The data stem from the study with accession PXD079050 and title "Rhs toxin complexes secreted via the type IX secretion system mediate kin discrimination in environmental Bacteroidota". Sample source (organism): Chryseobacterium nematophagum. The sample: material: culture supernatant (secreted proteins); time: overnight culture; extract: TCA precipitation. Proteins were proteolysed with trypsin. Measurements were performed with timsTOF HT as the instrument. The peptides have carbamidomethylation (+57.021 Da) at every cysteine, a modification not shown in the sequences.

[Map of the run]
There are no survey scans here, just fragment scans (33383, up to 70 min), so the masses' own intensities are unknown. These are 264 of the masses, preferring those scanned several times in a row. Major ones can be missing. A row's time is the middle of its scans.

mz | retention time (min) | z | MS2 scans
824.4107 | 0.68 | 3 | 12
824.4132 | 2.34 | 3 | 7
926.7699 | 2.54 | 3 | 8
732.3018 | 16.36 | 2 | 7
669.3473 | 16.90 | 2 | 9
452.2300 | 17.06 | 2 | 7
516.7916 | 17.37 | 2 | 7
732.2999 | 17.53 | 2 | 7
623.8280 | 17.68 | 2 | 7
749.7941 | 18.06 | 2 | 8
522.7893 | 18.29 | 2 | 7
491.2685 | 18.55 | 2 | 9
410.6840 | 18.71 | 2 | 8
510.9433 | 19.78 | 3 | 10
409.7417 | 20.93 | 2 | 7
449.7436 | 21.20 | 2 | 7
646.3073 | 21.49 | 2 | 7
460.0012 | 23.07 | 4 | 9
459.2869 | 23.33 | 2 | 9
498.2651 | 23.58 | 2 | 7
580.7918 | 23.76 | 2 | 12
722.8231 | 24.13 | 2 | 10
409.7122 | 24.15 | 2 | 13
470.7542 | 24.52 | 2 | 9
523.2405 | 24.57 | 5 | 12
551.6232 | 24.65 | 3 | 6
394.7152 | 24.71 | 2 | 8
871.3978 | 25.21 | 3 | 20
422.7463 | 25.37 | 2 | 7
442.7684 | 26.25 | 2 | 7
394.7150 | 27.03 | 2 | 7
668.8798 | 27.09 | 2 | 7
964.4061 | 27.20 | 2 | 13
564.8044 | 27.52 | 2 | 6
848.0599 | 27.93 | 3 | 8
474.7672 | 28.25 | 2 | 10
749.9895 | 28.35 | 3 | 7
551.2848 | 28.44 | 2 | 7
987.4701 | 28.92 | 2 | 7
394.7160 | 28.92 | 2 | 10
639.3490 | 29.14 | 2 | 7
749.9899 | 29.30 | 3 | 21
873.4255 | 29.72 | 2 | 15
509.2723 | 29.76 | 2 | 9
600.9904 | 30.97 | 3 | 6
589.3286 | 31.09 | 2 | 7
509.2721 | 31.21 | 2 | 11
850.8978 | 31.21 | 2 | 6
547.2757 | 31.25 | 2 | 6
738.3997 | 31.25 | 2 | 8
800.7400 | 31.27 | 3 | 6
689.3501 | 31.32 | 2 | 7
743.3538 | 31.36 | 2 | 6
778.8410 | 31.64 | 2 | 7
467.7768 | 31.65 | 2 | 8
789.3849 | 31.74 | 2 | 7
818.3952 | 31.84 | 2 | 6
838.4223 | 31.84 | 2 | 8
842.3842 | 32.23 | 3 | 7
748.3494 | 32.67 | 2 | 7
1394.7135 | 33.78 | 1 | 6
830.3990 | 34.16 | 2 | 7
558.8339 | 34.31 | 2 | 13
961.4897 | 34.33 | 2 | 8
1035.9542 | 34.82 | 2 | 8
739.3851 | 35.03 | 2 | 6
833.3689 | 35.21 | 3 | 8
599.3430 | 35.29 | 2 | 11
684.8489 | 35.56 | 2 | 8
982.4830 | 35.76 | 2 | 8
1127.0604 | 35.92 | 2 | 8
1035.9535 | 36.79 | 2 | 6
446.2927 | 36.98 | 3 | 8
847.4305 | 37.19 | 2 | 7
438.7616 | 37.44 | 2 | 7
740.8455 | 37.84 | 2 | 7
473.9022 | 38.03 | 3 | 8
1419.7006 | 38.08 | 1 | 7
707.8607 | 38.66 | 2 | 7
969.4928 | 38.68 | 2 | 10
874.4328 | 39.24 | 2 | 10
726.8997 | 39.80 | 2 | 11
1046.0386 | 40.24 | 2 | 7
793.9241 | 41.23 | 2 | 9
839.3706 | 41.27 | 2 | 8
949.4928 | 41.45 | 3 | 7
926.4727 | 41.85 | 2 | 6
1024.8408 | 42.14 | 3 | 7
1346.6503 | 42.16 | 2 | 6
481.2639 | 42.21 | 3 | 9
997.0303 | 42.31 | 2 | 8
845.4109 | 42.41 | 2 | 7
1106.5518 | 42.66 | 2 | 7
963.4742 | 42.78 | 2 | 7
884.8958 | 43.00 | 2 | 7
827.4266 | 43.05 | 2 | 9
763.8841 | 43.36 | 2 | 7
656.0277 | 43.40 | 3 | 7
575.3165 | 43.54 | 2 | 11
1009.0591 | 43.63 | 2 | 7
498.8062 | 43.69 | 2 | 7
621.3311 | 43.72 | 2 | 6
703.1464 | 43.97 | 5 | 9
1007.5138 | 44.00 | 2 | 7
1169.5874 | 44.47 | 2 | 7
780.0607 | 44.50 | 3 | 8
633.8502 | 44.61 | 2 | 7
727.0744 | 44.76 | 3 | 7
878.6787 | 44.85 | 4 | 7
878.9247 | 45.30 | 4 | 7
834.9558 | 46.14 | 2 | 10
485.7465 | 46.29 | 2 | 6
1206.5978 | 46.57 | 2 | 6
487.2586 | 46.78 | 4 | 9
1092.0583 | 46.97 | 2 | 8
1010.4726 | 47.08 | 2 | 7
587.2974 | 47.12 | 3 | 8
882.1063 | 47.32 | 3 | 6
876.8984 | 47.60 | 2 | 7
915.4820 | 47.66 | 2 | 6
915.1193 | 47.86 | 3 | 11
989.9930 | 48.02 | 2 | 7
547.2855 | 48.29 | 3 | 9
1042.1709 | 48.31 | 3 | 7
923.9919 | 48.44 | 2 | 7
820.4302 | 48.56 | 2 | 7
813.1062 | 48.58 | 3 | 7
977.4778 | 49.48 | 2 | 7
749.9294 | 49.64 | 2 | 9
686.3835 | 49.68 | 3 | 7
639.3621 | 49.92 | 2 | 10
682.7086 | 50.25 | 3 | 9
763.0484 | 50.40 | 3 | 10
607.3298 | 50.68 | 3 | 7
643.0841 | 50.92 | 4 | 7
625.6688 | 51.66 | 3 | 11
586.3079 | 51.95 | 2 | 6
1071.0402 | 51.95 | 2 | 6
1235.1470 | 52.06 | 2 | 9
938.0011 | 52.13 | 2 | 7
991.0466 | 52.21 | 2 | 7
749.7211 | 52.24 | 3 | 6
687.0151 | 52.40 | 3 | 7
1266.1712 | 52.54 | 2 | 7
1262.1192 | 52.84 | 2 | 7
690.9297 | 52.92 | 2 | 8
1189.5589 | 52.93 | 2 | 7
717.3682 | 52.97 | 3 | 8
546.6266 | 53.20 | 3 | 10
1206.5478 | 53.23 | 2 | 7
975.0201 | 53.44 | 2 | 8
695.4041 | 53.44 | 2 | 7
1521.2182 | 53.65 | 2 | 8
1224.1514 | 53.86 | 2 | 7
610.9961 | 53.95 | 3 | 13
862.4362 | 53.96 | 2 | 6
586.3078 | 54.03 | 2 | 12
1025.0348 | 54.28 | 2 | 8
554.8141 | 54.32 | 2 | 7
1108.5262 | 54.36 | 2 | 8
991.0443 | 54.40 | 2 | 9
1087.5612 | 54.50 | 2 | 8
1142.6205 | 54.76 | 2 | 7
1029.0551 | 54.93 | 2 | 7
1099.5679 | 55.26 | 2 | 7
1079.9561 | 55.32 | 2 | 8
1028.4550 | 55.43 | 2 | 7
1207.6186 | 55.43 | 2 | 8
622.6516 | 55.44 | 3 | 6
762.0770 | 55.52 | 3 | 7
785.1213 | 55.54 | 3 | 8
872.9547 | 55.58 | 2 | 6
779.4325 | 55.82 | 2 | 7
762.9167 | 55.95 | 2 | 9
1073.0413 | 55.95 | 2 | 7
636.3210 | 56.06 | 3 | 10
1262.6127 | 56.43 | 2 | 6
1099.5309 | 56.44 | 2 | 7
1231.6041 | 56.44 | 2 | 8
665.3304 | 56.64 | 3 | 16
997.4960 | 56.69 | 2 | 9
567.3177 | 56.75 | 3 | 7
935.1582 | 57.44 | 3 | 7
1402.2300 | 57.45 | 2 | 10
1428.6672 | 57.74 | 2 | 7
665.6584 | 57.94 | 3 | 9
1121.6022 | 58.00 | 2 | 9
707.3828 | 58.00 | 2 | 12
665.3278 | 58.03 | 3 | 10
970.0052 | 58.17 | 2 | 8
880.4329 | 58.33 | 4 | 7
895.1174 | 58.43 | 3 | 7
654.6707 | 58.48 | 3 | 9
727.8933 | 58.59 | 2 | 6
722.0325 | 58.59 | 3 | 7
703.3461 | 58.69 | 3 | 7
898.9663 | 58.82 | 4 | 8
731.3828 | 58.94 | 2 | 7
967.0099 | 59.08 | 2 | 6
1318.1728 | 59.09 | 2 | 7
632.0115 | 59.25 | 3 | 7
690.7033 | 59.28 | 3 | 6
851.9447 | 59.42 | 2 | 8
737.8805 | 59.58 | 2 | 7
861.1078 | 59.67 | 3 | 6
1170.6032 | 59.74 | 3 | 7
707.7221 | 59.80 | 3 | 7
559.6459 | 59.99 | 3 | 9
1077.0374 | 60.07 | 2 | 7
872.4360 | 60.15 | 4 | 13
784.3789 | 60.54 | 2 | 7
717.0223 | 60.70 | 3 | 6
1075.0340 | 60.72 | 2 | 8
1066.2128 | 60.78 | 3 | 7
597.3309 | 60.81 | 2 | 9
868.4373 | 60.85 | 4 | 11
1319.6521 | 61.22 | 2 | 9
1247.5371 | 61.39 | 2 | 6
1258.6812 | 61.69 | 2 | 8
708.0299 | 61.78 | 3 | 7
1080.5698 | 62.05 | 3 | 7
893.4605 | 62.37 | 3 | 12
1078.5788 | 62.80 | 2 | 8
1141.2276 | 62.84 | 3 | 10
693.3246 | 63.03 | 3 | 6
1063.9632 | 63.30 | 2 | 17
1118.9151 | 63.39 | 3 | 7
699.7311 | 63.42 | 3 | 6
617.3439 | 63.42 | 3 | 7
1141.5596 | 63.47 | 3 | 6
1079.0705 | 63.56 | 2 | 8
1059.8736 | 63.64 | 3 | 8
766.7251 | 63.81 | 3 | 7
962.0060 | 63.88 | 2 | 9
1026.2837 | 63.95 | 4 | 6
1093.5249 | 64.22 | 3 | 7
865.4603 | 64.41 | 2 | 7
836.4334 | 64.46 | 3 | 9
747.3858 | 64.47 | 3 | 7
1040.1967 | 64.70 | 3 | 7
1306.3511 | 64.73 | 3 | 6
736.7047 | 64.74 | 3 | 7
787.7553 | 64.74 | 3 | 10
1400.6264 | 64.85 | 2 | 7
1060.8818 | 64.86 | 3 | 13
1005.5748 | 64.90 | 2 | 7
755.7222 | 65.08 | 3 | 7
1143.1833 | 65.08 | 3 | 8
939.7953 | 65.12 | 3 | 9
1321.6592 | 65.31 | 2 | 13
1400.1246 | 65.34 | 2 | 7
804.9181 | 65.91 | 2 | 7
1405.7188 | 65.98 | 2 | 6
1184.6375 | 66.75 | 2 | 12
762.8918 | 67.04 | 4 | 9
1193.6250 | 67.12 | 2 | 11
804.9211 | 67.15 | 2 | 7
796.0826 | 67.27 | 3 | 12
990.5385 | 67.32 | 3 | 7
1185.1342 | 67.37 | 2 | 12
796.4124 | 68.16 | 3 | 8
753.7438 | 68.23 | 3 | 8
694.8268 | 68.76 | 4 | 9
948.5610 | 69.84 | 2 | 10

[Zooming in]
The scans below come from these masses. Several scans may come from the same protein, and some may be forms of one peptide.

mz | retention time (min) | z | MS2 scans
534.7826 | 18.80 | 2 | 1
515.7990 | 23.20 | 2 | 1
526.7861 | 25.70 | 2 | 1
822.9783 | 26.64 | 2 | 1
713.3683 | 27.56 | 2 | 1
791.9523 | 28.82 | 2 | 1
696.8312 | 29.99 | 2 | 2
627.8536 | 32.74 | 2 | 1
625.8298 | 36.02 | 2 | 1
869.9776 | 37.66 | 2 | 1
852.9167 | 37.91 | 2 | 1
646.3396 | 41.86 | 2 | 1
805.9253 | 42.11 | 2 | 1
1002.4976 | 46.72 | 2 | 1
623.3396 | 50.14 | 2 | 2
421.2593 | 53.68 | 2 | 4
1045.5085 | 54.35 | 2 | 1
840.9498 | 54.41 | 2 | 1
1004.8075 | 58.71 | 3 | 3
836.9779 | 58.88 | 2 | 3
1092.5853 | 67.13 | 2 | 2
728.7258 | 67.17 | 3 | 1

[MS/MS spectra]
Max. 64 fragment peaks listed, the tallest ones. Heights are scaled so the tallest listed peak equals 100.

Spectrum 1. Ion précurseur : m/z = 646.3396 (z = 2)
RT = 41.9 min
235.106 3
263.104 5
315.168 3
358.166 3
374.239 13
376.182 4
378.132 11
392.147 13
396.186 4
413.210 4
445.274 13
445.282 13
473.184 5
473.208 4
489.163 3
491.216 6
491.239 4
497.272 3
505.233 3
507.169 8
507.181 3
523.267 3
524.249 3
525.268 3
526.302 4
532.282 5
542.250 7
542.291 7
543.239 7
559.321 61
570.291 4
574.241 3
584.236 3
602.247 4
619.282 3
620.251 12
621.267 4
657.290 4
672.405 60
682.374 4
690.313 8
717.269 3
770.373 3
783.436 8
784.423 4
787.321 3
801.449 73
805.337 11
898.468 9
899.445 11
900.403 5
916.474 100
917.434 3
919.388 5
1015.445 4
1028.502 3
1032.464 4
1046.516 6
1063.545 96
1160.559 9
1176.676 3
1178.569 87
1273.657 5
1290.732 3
Assignment: IDFDELNANIK
Est. probability: 90%
Protein: DUF6759 domain-containing protein (D1632_17920, A0A3M7L626)
Peak assignments: 235.106: int(DF-CO), 263.104: int(DF), 374.239: y3, 376.182: b3, 378.132: int(DFD), 392.147: int(FDE), 445.274: y4, 473.208: b4-H2O, 491.216: b4, 505.233: int(FDEL), 507.169: int(DFDE), 523.267: y9-H2O^2, 532.282: y9^2, 542.291: y5-NH3, 559.321: y5, 602.247: b5-H2O, 620.251: b5, 672.405: y6, 783.436: y7-H2O, 784.423: y7-NH3, 801.449: y7, 898.468: y8-H2O, 899.445: y8-NH3, 900.403: b8-H2O, 916.474: y8, 1015.445: b9-NH3, 1032.464: b9, 1046.516: y9-NH3, 1063.545: y9, 1160.559: y10-H2O, 1178.569: y10

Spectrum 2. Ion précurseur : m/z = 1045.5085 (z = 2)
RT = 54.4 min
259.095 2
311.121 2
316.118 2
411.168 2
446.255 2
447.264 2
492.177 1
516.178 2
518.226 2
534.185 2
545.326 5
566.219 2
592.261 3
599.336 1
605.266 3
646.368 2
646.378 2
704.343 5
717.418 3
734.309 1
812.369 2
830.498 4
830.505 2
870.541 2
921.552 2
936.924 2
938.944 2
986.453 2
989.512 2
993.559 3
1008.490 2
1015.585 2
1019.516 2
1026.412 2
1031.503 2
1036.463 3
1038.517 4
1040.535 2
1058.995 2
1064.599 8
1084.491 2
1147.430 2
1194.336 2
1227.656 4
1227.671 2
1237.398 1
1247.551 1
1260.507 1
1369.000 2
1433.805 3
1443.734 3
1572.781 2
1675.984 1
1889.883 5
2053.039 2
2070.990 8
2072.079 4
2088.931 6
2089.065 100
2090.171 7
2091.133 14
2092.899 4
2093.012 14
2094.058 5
Assignment: ISMGEESEYAYLATVDALK
Est. probability: 99%
Protein: 3-oxoacyl-[acyl-carrier-protein] synthase 1 (D1632_00815, A0A3M7LEP5)
Peak assignments: 446.255: y4, 518.226: b5, 545.326: y5, 646.378: y6, 717.418: y7, 734.309: b7, 830.498: y8, 936.924: y17-NH3^2, 993.559: y9, 1026.412: b9, 1064.599: y10, 1227.656: y11, 1260.507: b11, 1443.734: y13, 1572.781: y14, 1889.883: y17

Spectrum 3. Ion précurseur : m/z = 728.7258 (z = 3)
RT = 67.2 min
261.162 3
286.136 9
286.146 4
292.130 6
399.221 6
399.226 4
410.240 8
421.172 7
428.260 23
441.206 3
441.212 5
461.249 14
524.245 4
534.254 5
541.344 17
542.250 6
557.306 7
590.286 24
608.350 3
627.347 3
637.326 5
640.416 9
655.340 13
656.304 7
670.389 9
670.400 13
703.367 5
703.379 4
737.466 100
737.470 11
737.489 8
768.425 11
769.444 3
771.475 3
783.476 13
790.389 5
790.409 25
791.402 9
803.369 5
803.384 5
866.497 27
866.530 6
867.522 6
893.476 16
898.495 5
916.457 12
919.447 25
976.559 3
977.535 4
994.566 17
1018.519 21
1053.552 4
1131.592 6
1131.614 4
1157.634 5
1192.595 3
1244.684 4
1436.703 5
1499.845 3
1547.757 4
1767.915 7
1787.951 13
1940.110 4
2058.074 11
Assignment: DGLIPSGGAATLIVESLESAQR
Est. probability: 90%
Protein: 3-oxoacyl-[acyl-carrier-protein] synthase 1 (D1632_00815, A0A3M7LEP5)
Peak assignments: 286.136: b3, 286.146: y2-NH3, 399.226: b4, 441.212: int(PSGGAA), 461.249: y4, 557.306: y10-H2O^2, 590.286: y5, 703.379: y6, 790.409: y7, 893.476: y18^2, 919.447: y8, 1018.519: y9, 1053.552: b12, 1131.592: y10, 1244.684: y11, 1767.915: y18-H2O

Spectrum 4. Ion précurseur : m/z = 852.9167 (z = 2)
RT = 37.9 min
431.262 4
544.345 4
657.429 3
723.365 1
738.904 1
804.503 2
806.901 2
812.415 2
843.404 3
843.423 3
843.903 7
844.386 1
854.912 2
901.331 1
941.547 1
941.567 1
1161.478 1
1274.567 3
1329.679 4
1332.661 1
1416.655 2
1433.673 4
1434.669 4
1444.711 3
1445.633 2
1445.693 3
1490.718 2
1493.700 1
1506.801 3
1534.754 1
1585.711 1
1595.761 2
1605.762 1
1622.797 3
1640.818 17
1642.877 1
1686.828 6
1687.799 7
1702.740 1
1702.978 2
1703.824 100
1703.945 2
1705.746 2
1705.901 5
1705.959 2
Assignment: M(+15.99)LDCNNHFLIGNLK
Est. probability: 99%
Protein: Ecotin (D1632_08675, A0A3M7LAA9)
Peak assignments: 431.262: y4, 544.345: y5, 657.429: y6, 804.503: y7, 843.903: parent-H2O^2, 901.331: b7, 941.547: y8, 1161.478: b9, 1274.567: b10, 1329.679: y11, 1444.711: y12, 1445.633: b12

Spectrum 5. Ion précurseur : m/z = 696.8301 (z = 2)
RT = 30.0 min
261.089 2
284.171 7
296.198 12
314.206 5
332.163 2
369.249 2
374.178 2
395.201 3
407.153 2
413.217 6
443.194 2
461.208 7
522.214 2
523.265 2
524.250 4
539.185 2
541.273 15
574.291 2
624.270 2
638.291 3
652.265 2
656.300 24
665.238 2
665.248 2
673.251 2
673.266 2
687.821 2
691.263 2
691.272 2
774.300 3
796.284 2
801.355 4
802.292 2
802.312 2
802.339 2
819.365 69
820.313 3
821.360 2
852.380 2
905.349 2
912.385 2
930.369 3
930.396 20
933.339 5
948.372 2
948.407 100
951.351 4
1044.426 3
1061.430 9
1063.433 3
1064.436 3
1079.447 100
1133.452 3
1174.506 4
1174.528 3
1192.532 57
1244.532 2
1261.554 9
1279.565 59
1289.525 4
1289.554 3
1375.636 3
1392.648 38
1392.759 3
Assignment: ISLMEYDQEHK
Est. probability: 99%
Protein: NifU family protein (D1631_16100, A0A3M7L5M2)
Peak assignments: 261.089: int(ME), 284.171: y2, 296.198: b3-H2O, 314.206: b3, 332.163: int(SLM), 374.178: int(LME), 395.201: y3-H2O, 407.153: int(YDQ), 413.217: y3, 461.208: int(SLME), 523.265: y4-H2O, 524.250: y4-NH3, 539.185: int(MEYD), 541.273: y4, 574.291: b5, 638.291: y5-H2O, 656.300: y5, 687.821: parent-H2O^2, 801.355: y6-H2O, 802.339: y6-NH3, 819.365: y6, 852.380: b7, 930.396: y7-H2O, 948.407: y7, 1061.430: y8-H2O, 1079.447: y8, 1174.528: y9-H2O, 1192.532: y9, 1261.554: y10-H2O, 1279.565: y10, 1392.648: parent

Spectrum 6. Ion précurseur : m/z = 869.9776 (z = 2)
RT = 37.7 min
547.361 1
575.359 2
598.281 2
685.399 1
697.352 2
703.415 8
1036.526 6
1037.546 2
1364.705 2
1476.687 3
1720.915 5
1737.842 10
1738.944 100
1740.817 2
Assignment: KFVSLQPEIVSYNSK
Est. probability: 90%
Protein: Ecotin (D1632_08675, A0A3M7LAA9)
Peak assignments: 547.361: a5, 575.359: b5, 598.281: y5, 685.399: b6-H2O, 697.352: y6, 703.415: b6, 1036.526: y9, 1364.705: y12, 1738.944: parent

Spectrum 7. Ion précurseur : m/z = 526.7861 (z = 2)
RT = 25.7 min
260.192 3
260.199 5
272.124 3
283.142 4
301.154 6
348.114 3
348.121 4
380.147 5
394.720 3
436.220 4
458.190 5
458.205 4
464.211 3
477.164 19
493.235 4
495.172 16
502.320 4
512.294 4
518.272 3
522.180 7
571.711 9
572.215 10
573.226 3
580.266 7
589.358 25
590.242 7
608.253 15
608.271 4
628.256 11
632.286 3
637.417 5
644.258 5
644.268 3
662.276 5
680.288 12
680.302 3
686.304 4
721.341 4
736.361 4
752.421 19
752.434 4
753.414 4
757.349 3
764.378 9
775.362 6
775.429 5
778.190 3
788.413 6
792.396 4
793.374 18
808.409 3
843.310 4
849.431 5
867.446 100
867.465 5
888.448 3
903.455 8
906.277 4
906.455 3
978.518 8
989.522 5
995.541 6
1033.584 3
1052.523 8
Assignment: GKDYSEILK
Est. probability: 99%
Protein: DUF6759 domain-containing protein (D1632_17920, A0A3M7L626)
Peak assignments: 260.199: y2, 283.142: b3-H2O, 301.154: b3, 380.147: int(YSE), 436.220: a4, 464.211: b4, 495.172: int(DYSE), 502.320: y4, 518.272: parent-NH3^2, 589.358: y5, 662.276: b6-H2O, 680.288: b6, 752.421: y6, 775.362: b7-H2O, 793.374: b7, 849.431: y7-H2O, 867.446: y7, 888.448: b8-H2O, 906.455: b8, 978.518: y8-NH3, 995.541: y8

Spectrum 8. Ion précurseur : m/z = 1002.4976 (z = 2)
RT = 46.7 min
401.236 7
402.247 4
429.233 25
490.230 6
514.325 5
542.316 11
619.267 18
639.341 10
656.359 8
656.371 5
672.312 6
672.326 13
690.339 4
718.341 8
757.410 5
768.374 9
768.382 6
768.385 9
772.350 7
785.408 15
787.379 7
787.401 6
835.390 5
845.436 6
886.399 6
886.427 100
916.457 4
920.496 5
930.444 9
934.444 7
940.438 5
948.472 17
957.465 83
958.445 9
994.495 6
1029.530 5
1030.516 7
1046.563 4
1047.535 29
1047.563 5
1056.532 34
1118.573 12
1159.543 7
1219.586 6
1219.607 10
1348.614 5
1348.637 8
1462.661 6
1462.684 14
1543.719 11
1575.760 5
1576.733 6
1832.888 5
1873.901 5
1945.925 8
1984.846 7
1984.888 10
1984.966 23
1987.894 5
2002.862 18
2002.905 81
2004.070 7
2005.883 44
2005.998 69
Assignment: ISDILNEYVAPAVENDGGK
Est. probability: 99%
Protein: NifU family protein (D1631_16100, A0A3M7L5M2)
Peak assignments: 429.233: b4, 490.230: y5, 514.325: a5, 542.316: b5, 619.267: y6, 639.341: b6-NH3, 656.359: b6, 718.341: y7, 757.410: a7, 768.374: b7-NH3, 772.350: y8-NH3, 785.408: b7, 886.427: y9, 930.444: b8-H2O, 940.438: y10-NH3, 948.472: b8, 957.465: y10, 1029.530: b9-H2O, 1030.516: b9-NH3, 1047.535: b9, 1056.532: y11, 1118.573: b10, 1219.586: y12, 1348.637: y13, 1462.684: y14, 1575.760: y15, 1873.901: y18-NH3

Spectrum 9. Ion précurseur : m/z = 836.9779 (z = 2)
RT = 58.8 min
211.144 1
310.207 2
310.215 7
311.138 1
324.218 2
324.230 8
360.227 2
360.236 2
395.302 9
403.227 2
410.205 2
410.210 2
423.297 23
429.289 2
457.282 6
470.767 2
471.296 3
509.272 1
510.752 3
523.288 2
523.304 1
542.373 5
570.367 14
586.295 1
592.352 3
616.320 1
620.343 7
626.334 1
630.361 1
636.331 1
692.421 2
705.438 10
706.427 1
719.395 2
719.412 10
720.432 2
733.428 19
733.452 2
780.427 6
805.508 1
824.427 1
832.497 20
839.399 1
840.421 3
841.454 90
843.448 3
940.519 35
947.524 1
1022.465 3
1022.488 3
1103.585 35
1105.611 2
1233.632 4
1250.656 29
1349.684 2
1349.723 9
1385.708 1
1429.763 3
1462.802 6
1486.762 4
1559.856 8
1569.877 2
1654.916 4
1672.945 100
Assignment: LPLVFYVPNNLEVR
Est. probability: 99%
Protein: Ecotin (D1632_08675, A0A3M7LAA9)
Peak assignments: 211.144: b2, 310.215: int(PLV), 311.138: int(FY), 324.230: b3, 360.227: int(LVF), 395.302: a4, 403.227: y3, 410.210: int(VFY), 423.297: b4, 457.282: int(PLVF), 470.767: y8^2, 509.272: int(VFYV), 542.373: a5, 570.367: b5, 620.343: int(PLVFY), 630.361: y5, 705.438: a6, 719.412: int(PLVFYV), 733.428: b6, 780.427: y13^2, 824.427: y7-NH3, 832.497: b7, 841.454: y7, 940.519: y8, 1103.585: y9, 1233.632: y10-NH3, 1250.656: y10, 1349.723: y11, 1462.802: y12, 1559.856: y13, 1672.945: parent

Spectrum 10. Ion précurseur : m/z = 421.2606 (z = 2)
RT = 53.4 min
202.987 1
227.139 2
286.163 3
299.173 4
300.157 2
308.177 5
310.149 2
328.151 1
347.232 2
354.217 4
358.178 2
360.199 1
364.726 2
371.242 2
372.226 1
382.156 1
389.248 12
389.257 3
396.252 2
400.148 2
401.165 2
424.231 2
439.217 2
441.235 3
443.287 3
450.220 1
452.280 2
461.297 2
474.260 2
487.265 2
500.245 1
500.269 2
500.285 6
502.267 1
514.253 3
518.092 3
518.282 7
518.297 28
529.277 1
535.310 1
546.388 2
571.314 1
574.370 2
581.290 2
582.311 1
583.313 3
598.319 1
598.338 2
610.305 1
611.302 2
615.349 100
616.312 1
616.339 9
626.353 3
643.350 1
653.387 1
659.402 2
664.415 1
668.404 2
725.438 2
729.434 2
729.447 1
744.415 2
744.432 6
Assignment: no peptide assigned

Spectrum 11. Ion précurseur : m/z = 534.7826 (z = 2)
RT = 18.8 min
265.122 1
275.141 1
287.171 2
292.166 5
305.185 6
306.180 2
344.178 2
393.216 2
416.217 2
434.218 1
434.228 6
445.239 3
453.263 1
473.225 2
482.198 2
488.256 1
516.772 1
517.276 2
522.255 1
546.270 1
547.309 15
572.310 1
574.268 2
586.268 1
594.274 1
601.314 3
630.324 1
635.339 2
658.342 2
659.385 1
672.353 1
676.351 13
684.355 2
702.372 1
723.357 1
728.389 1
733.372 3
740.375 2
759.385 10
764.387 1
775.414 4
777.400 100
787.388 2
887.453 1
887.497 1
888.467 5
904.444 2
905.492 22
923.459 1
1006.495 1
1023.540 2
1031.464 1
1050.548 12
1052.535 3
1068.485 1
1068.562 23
Assignment: YKTELETGK
Est. probability: 99%
Protein: DUF6759 domain-containing protein (D1632_17920, A0A3M7L626)
Peak assignments: 275.141: b2-NH3, 287.171: y3-H2O, 292.166: b2, 305.185: y3, 393.216: b3, 416.217: y4-H2O, 434.228: y4, 473.225: int(TELE), 522.255: b4, 547.309: y5, 635.339: b5, 658.342: y6-H2O, 676.351: y6, 759.385: y7-H2O, 764.387: b6, 777.400: y7, 887.497: y8-H2O, 888.467: y8-NH3, 904.444: b8-H2O, 905.492: y8, 1068.562: parent

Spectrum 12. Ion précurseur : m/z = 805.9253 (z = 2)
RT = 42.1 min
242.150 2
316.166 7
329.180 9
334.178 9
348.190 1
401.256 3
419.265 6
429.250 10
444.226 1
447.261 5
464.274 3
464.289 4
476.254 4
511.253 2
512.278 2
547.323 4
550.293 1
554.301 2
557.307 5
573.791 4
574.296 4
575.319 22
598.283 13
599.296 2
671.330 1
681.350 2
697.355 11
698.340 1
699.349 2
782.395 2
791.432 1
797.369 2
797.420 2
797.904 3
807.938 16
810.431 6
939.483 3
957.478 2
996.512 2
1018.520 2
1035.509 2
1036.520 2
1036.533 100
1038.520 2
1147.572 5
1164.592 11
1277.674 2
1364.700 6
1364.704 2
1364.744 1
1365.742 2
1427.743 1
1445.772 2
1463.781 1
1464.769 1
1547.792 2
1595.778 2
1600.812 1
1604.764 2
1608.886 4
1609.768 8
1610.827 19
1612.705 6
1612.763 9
Compared with scan 6, this peptide measures about 128.10 Da lighter. Shared peaks include that scan's y5, y6, y9 and y12. Moved by the same mass: scan 6's b5 to 447.261 (b4 here), b6 to 575.319 (b5 here).
Assignment: FVSLQPEIVSYNSK
Est. probability: 99%
Protein: Ecotin (D1632_08675, A0A3M7LAA9)
Peak assignments: 242.150: int(LQ), 316.166: b3-H2O, 329.180: int(SLQ), 334.178: b3, 348.190: y3, 419.265: a4, 429.250: b4-H2O, 447.261: b4, 511.253: y4, 547.323: a5, 557.307: b5-H2O, 573.791: y10-H2O^2, 574.296: y10-NH3^2, 575.319: b5, 598.283: y5, 697.355: y6, 797.420: parent-NH3^2, 810.431: y7, 939.483: y8, 1018.520: y9-H2O, 1036.533: y9, 1147.572: y10-NH3, 1164.592: y10, 1277.674: y11, 1364.704: y12, 1445.772: y13-H2O, 1463.781: y13

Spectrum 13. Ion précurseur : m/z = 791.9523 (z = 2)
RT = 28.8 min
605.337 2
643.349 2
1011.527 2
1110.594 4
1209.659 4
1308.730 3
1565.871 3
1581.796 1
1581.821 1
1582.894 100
Assignment: LAIPSRGDNSVVVQK
Est. probability: 90%
Protein: DUF6759 domain-containing protein (D1632_17920, A0A3M7L626)
Peak assignments: 605.337: b12^2, 643.349: y12^2, 1011.527: b10, 1110.594: b11, 1209.659: b12, 1308.730: b13, 1582.894: parent

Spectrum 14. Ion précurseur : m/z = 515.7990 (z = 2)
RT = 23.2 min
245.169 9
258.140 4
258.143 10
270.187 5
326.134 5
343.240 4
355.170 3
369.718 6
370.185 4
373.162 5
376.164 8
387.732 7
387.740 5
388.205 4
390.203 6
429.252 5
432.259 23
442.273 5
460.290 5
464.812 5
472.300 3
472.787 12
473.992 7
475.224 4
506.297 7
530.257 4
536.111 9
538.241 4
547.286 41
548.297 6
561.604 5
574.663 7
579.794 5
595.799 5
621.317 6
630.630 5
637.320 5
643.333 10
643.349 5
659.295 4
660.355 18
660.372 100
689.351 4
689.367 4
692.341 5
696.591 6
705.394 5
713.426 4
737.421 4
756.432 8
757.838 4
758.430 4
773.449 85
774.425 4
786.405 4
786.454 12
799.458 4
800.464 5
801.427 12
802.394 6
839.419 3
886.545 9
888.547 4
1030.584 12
Assignment: SGIILDKER
Est. probability: 99%
Protein: 3-oxoacyl-[acyl-carrier-protein] synthase 1 (D1632_00815, A0A3M7LEP5)
Peak assignments: 258.143: b3, 432.259: y3, 530.257: y4-NH3, 547.286: y4, 643.349: y5-NH3, 660.372: y5, 756.432: y6-NH3, 773.449: y6, 886.545: y7

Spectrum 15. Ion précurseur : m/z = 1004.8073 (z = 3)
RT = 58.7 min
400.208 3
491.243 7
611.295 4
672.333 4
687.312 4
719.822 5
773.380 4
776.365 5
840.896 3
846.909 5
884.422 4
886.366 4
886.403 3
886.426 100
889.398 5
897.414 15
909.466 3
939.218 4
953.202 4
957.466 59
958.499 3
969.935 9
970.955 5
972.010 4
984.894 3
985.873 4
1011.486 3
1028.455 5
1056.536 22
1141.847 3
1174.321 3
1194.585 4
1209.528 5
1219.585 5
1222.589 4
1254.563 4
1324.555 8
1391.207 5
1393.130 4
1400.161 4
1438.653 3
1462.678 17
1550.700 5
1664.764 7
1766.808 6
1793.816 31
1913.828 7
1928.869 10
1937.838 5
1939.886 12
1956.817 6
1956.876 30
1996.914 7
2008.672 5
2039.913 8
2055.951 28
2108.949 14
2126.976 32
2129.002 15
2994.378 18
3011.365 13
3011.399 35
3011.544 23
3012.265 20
Relative to scan 8, this peptide measures about 1008.42 Da heavier. Shared peaks include scan 8's y9, y10, y11, y12 and y14. Moved by the same mass: that scan's b6 to 1664.764 (b14 here), b7 to 1793.816 (b15 here), b8 to 1956.876 (b16 here), b9 to 2055.951 (b17 here), b10 to 2126.976 (b18 here).
Assignment: DYTEDEQKISDILNEYVAPAVENDGGK
Est. probability: 90%
Protein: NifU family protein (D1631_16100, A0A3M7L5M2)
Peak assignments: 886.426: y9, 897.414: b15^2, 957.466: y10, 969.935: b16-H2O^2, 1056.536: y11, 1209.528: b10, 1219.585: y12, 1324.555: b11, 1462.678: y14, 1550.700: b13, 1664.764: b14, 1793.816: b15, 1928.869: a16, 1956.876: b16, 2055.951: b17, 2108.949: b18-H2O, 2126.976: b18

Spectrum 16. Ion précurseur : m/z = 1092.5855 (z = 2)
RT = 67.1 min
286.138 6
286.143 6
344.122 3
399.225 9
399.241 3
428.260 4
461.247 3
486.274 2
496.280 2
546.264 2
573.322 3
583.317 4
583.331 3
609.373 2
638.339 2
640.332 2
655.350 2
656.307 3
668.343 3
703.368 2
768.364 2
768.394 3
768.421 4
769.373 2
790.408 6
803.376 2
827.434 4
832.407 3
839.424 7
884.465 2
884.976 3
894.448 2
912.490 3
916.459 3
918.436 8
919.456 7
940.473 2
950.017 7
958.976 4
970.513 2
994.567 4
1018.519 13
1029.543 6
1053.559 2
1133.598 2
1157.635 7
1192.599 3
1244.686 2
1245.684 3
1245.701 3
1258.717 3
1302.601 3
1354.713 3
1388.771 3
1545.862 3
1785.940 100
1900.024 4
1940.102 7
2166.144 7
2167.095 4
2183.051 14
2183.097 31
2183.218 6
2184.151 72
Same neutral mass as scan 3, in a different charge state and at about the same time. Shared peaks include that scan's b4, b12, y4, y6, y7, y8, y9 and y11.
Assignment: DGLIPSGGAATLIVESLESAQR
Est. probability: 99%
Protein: 3-oxoacyl-[acyl-carrier-protein] synthase 1 (D1632_00815, A0A3M7LEP5)
Peak assignments: 286.138: b3, 399.225: b4, 461.247: y4, 496.280: b5, 583.317: b6, 640.332: b7, 703.368: y6, 768.394: b9, 790.408: y7, 839.424: b10, 884.465: y18-H2O^2, 919.456: y8, 940.473: b11, 950.017: y19^2, 1018.519: y9, 1053.559: b12, 1244.686: y11, 1245.684: y11 13C, 1785.940: y18, 2184.151: parent

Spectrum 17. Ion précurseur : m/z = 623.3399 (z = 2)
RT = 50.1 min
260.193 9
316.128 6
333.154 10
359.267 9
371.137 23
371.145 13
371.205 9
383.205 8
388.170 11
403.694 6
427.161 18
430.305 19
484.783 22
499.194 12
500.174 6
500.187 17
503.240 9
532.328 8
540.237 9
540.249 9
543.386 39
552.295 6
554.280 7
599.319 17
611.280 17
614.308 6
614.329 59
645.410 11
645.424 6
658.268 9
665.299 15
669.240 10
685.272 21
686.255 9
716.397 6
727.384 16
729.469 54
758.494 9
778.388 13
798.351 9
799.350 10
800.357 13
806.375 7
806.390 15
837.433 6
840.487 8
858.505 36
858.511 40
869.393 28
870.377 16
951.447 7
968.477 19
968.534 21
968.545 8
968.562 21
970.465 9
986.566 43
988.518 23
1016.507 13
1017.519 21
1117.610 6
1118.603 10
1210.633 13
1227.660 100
Assignment: QMQEWLAVLK
Est. probability: 99%
Protein: DUF6759 domain-containing protein (D1632_17920, A0A3M7L626)
Peak assignments: 260.193: y2, 316.128: int(EW), 359.267: y3, 371.137: b3-NH3, 388.170: b3, 430.305: y4, 484.783: y8-H2O^2, 499.194: b4-H2O, 500.187: b4-NH3, 543.386: y5, 614.329: parent-H2O^2, 685.272: b5-H2O, 686.255: b5-NH3, 729.469: y6, 798.351: b6-H2O, 799.350: b6-NH3, 840.487: y7-H2O, 858.511: y7, 869.393: b7-H2O, 870.377: b7-NH3, 968.477: b8-H2O, 968.562: y8-H2O, 986.566: y8, 1117.610: y9

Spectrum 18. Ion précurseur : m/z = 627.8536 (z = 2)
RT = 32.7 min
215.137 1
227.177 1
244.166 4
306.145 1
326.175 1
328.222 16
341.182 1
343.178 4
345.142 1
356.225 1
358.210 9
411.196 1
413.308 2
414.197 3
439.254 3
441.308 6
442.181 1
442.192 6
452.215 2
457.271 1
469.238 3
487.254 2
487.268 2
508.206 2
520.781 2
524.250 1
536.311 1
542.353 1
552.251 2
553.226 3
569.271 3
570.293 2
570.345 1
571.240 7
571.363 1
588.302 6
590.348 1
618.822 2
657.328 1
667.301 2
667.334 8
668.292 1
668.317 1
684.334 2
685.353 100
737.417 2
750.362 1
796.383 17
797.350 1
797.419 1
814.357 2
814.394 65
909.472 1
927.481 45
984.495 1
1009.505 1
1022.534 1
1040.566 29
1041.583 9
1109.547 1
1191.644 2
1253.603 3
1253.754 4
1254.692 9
Assignment: TILIEPTENPK
Est. probability: 99%
Protein: NifU family protein (D1631_16100, A0A3M7L5M2)
Peak assignments: 215.137: b2, 227.177: int(IL), 244.166: y2, 328.222: b3, 341.182: y3-NH3, 343.178: y6^2, 345.142: int(TEN), 358.210: y3, 441.308: b4, 442.192: int(PTEN), 469.238: y4-H2O, 487.254: y4, 520.781: y9^2, 542.353: a5, 570.293: y5-H2O, 570.345: b5, 588.302: y5, 667.334: y6-H2O, 668.317: y6-NH3, 685.353: y6, 796.383: y7-H2O, 814.394: y7, 909.472: y8-H2O, 927.481: y8, 1022.534: y9-H2O, 1040.566: y9, 1254.692: parent

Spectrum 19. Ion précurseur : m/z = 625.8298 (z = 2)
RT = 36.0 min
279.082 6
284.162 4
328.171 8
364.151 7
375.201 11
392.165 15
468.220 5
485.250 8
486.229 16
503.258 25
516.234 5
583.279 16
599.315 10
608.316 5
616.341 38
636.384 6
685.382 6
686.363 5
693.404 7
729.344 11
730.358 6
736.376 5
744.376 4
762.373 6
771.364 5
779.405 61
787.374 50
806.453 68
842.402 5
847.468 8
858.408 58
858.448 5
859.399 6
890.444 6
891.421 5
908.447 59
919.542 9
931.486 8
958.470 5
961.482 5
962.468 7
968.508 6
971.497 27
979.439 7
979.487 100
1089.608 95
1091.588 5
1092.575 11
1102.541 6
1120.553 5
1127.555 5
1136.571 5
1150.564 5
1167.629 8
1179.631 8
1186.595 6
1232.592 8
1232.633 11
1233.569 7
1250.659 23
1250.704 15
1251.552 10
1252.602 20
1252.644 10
Assignment: ASIAEYLQNGGK
Est. probability: 99%
Protein: NifU family protein (D1631_16100, A0A3M7L5M2)
Peak assignments: 364.151: int(AEY), 375.201: y4, 486.229: y5-NH3, 503.258: y5, 599.315: y6-NH3, 616.341: y6, 762.373: y7-NH3, 779.405: y7, 890.444: y8-H2O, 891.421: y8-NH3, 908.447: y8, 961.482: y9-H2O, 962.468: y9-NH3, 979.487: y9, 1092.575: y10
Looks chimeric with: M(+15.99)MIAGFSAYSR/2 at m/z 625.29, with 279.082: b2, 392.165: b3, 730.358: y6, 787.374: y7, 858.408: y8, 971.497: y9, 1102.541: y10

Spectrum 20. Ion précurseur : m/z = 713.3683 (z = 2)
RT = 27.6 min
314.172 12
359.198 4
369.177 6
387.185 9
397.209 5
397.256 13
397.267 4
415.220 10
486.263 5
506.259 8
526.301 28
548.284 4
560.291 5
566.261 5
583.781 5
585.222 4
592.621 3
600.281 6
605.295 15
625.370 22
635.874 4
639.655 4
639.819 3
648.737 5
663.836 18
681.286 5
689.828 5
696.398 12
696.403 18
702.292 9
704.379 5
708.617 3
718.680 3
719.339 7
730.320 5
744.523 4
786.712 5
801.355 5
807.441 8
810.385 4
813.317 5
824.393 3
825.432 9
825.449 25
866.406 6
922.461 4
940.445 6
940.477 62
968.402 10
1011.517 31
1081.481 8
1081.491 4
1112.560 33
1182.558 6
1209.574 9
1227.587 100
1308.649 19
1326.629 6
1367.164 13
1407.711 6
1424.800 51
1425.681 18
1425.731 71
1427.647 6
Assignment: VVDTADEAVEHIK
Est. probability: 99%
Protein: Cytokinin riboside 5'-monophosphate phosphoribohydrolase (D1631_02165, A0A3M7TKN0)
Peak assignments: 314.172: b3, 387.185: int(VDTA), 397.209: b4-H2O, 397.256: y3, 415.220: b4, 486.263: b5, 506.259: y9^2, 526.301: y4, 583.781: b11^2, 605.295: y11-H2O^2, 625.370: y5, 663.836: y12^2, 696.403: y6, 730.320: b7, 801.355: b8, 807.441: y7-H2O, 825.449: y7, 922.461: y8-H2O, 940.477: y8, 1011.517: y9, 1112.560: y10, 1209.574: y11-H2O, 1227.587: y11, 1308.649: y12-H2O, 1425.731: parent

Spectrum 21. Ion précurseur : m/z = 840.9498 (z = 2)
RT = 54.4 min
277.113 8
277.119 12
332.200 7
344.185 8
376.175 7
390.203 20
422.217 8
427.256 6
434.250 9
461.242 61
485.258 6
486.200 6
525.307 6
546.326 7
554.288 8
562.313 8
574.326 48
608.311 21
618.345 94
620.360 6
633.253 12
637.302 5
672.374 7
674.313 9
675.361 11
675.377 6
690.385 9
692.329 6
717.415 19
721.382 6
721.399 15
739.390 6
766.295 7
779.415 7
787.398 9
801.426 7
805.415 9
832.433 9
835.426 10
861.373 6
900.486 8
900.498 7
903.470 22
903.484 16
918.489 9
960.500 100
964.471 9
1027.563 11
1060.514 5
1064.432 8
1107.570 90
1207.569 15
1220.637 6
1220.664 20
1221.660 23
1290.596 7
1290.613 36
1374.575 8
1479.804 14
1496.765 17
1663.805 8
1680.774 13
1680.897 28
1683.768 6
Assignment: AIFEIFGGEVPVSSTK
Est. probability: 99%
Protein: 3-oxoacyl-[acyl-carrier-protein] synthase 1 (D1632_00815, A0A3M7LEP5)
Peak assignments: 277.119: int(FE), 332.200: b3, 390.203: int(IFE), 422.217: y4, 461.242: b4, 546.326: a5, 554.288: y11^2, 574.326: b5, 618.345: y6, 675.361: y13^2, 717.415: y7, 721.399: b6, 805.415: y15^2, 832.433: parent-NH3^2, 835.426: b8, 903.484: y9, 960.500: y10, 964.471: b9, 1107.570: y11, 1220.664: y12, 1221.660: y12 13C, 1496.765: y14, 1680.897: parent

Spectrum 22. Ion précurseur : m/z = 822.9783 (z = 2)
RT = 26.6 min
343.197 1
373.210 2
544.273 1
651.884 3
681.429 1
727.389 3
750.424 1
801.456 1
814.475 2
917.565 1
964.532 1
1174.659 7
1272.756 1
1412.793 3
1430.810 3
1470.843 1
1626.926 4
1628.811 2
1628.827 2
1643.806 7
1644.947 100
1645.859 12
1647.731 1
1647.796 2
Assignment: TIQKPIHVALGNPEK
Est. probability: 99%
Protein: DUF6759 domain-containing protein (D1632_17920, A0A3M7L626)
Peak assignments: 343.197: b3, 373.210: y3, 544.273: y5, 651.884: y12^2, 681.429: b6, 801.456: b7-NH3, 814.475: parent-NH3^2, 917.565: b8, 964.532: y9, 1174.659: y11, 1272.756: b12, 1412.793: y13-H2O, 1430.810: y13, 1644.947: parent

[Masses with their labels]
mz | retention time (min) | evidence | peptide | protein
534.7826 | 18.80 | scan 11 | YKTELETGK | DUF6759 domain-containing protein (A0A3M7L626)
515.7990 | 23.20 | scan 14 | SGIILDKER | 3-oxoacyl-[acyl-carrier-protein] synthase 1 (A0A3M7LEP5)
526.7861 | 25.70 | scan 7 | GKDYSEILK | DUF6759 domain-containing protein (A0A3M7L626)
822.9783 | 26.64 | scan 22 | TIQKPIHVALGNPEK | DUF6759 domain-containing protein (A0A3M7L626)
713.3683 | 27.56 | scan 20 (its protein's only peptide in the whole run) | VVDTADEAVEHIK | Cytokinin riboside 5'-monophosphate phosphoribohydrolase (A0A3M7TKN0) (rests on one peptide)
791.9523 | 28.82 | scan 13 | LAIPSRGDNSVVVQK | DUF6759 domain-containing protein (A0A3M7L626)
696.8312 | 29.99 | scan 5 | ISLMEYDQEHK | NifU family protein (A0A3M7L5M2)
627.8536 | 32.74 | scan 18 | TILIEPTENPK | NifU family protein (A0A3M7L5M2)
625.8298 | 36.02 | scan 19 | ASIAEYLQNGGK | NifU family protein (A0A3M7L5M2)
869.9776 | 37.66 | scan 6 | KFVSLQPEIVSYNSK | Ecotin (A0A3M7LAA9)
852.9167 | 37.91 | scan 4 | M(+15.99)LDCNNHFLIGNLK | Ecotin (A0A3M7LAA9)
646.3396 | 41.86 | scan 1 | IDFDELNANIK | DUF6759 domain-containing protein (A0A3M7L626)
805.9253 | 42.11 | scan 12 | FVSLQPEIVSYNSK | Ecotin (A0A3M7LAA9)
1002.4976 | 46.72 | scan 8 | ISDILNEYVAPAVENDGGK | NifU family protein (A0A3M7L5M2)
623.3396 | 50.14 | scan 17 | QMQEWLAVLK | DUF6759 domain-containing protein (A0A3M7L626)
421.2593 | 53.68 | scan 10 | unlabelled | -
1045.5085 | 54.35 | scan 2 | ISMGEESEYAYLATVDALK | 3-oxoacyl-[acyl-carrier-protein] synthase 1 (A0A3M7LEP5)
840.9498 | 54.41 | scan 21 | AIFEIFGGEVPVSSTK | 3-oxoacyl-[acyl-carrier-protein] synthase 1 (A0A3M7LEP5)
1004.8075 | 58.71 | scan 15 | DYTEDEQKISDILNEYVAPAVENDGGK | NifU family protein (A0A3M7L5M2)
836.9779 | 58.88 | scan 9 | LPLVFYVPNNLEVR | Ecotin (A0A3M7LAA9)
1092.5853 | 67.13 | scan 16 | DGLIPSGGAATLIVESLESAQR | 3-oxoacyl-[acyl-carrier-protein] synthase 1 (A0A3M7LEP5)
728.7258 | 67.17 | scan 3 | DGLIPSGGAATLIVESLESAQR | 3-oxoacyl-[acyl-carrier-protein] synthase 1 (A0A3M7LEP5)

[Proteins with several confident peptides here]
- Scans 1, 7, 11, 13, 17 and 22: 6 peptides of DUF6759 domain-containing protein (D1632_17920, A0A3M7L626). These scans cover residues 22-30, 78-87, 94-104, 111-119, 211-225 and 244-258 of its 259 residues.
- Scans 2, 3, 14, 16 and 21: 4 peptides of 3-oxoacyl-[acyl-carrier-protein] synthase 1 (D1632_00815, A0A3M7LEP5). These scans cover residues 33-41, 69-87, 227-248 and 315-330 of its 407 residues.
- Scans 4, 6, 9 and 12: 4 peptides of Ecotin (D1632_08675, A0A3M7LAA9). These scans cover residues 70-83 and 118-146 of its 162 residues.
- Scans 5, 8, 15, 18 and 19: 5 peptides of NifU family protein (D1631_16100, A0A3M7L5M2). These scans cover residues 3-13, 180-191 and 211-248 of its 292 residues.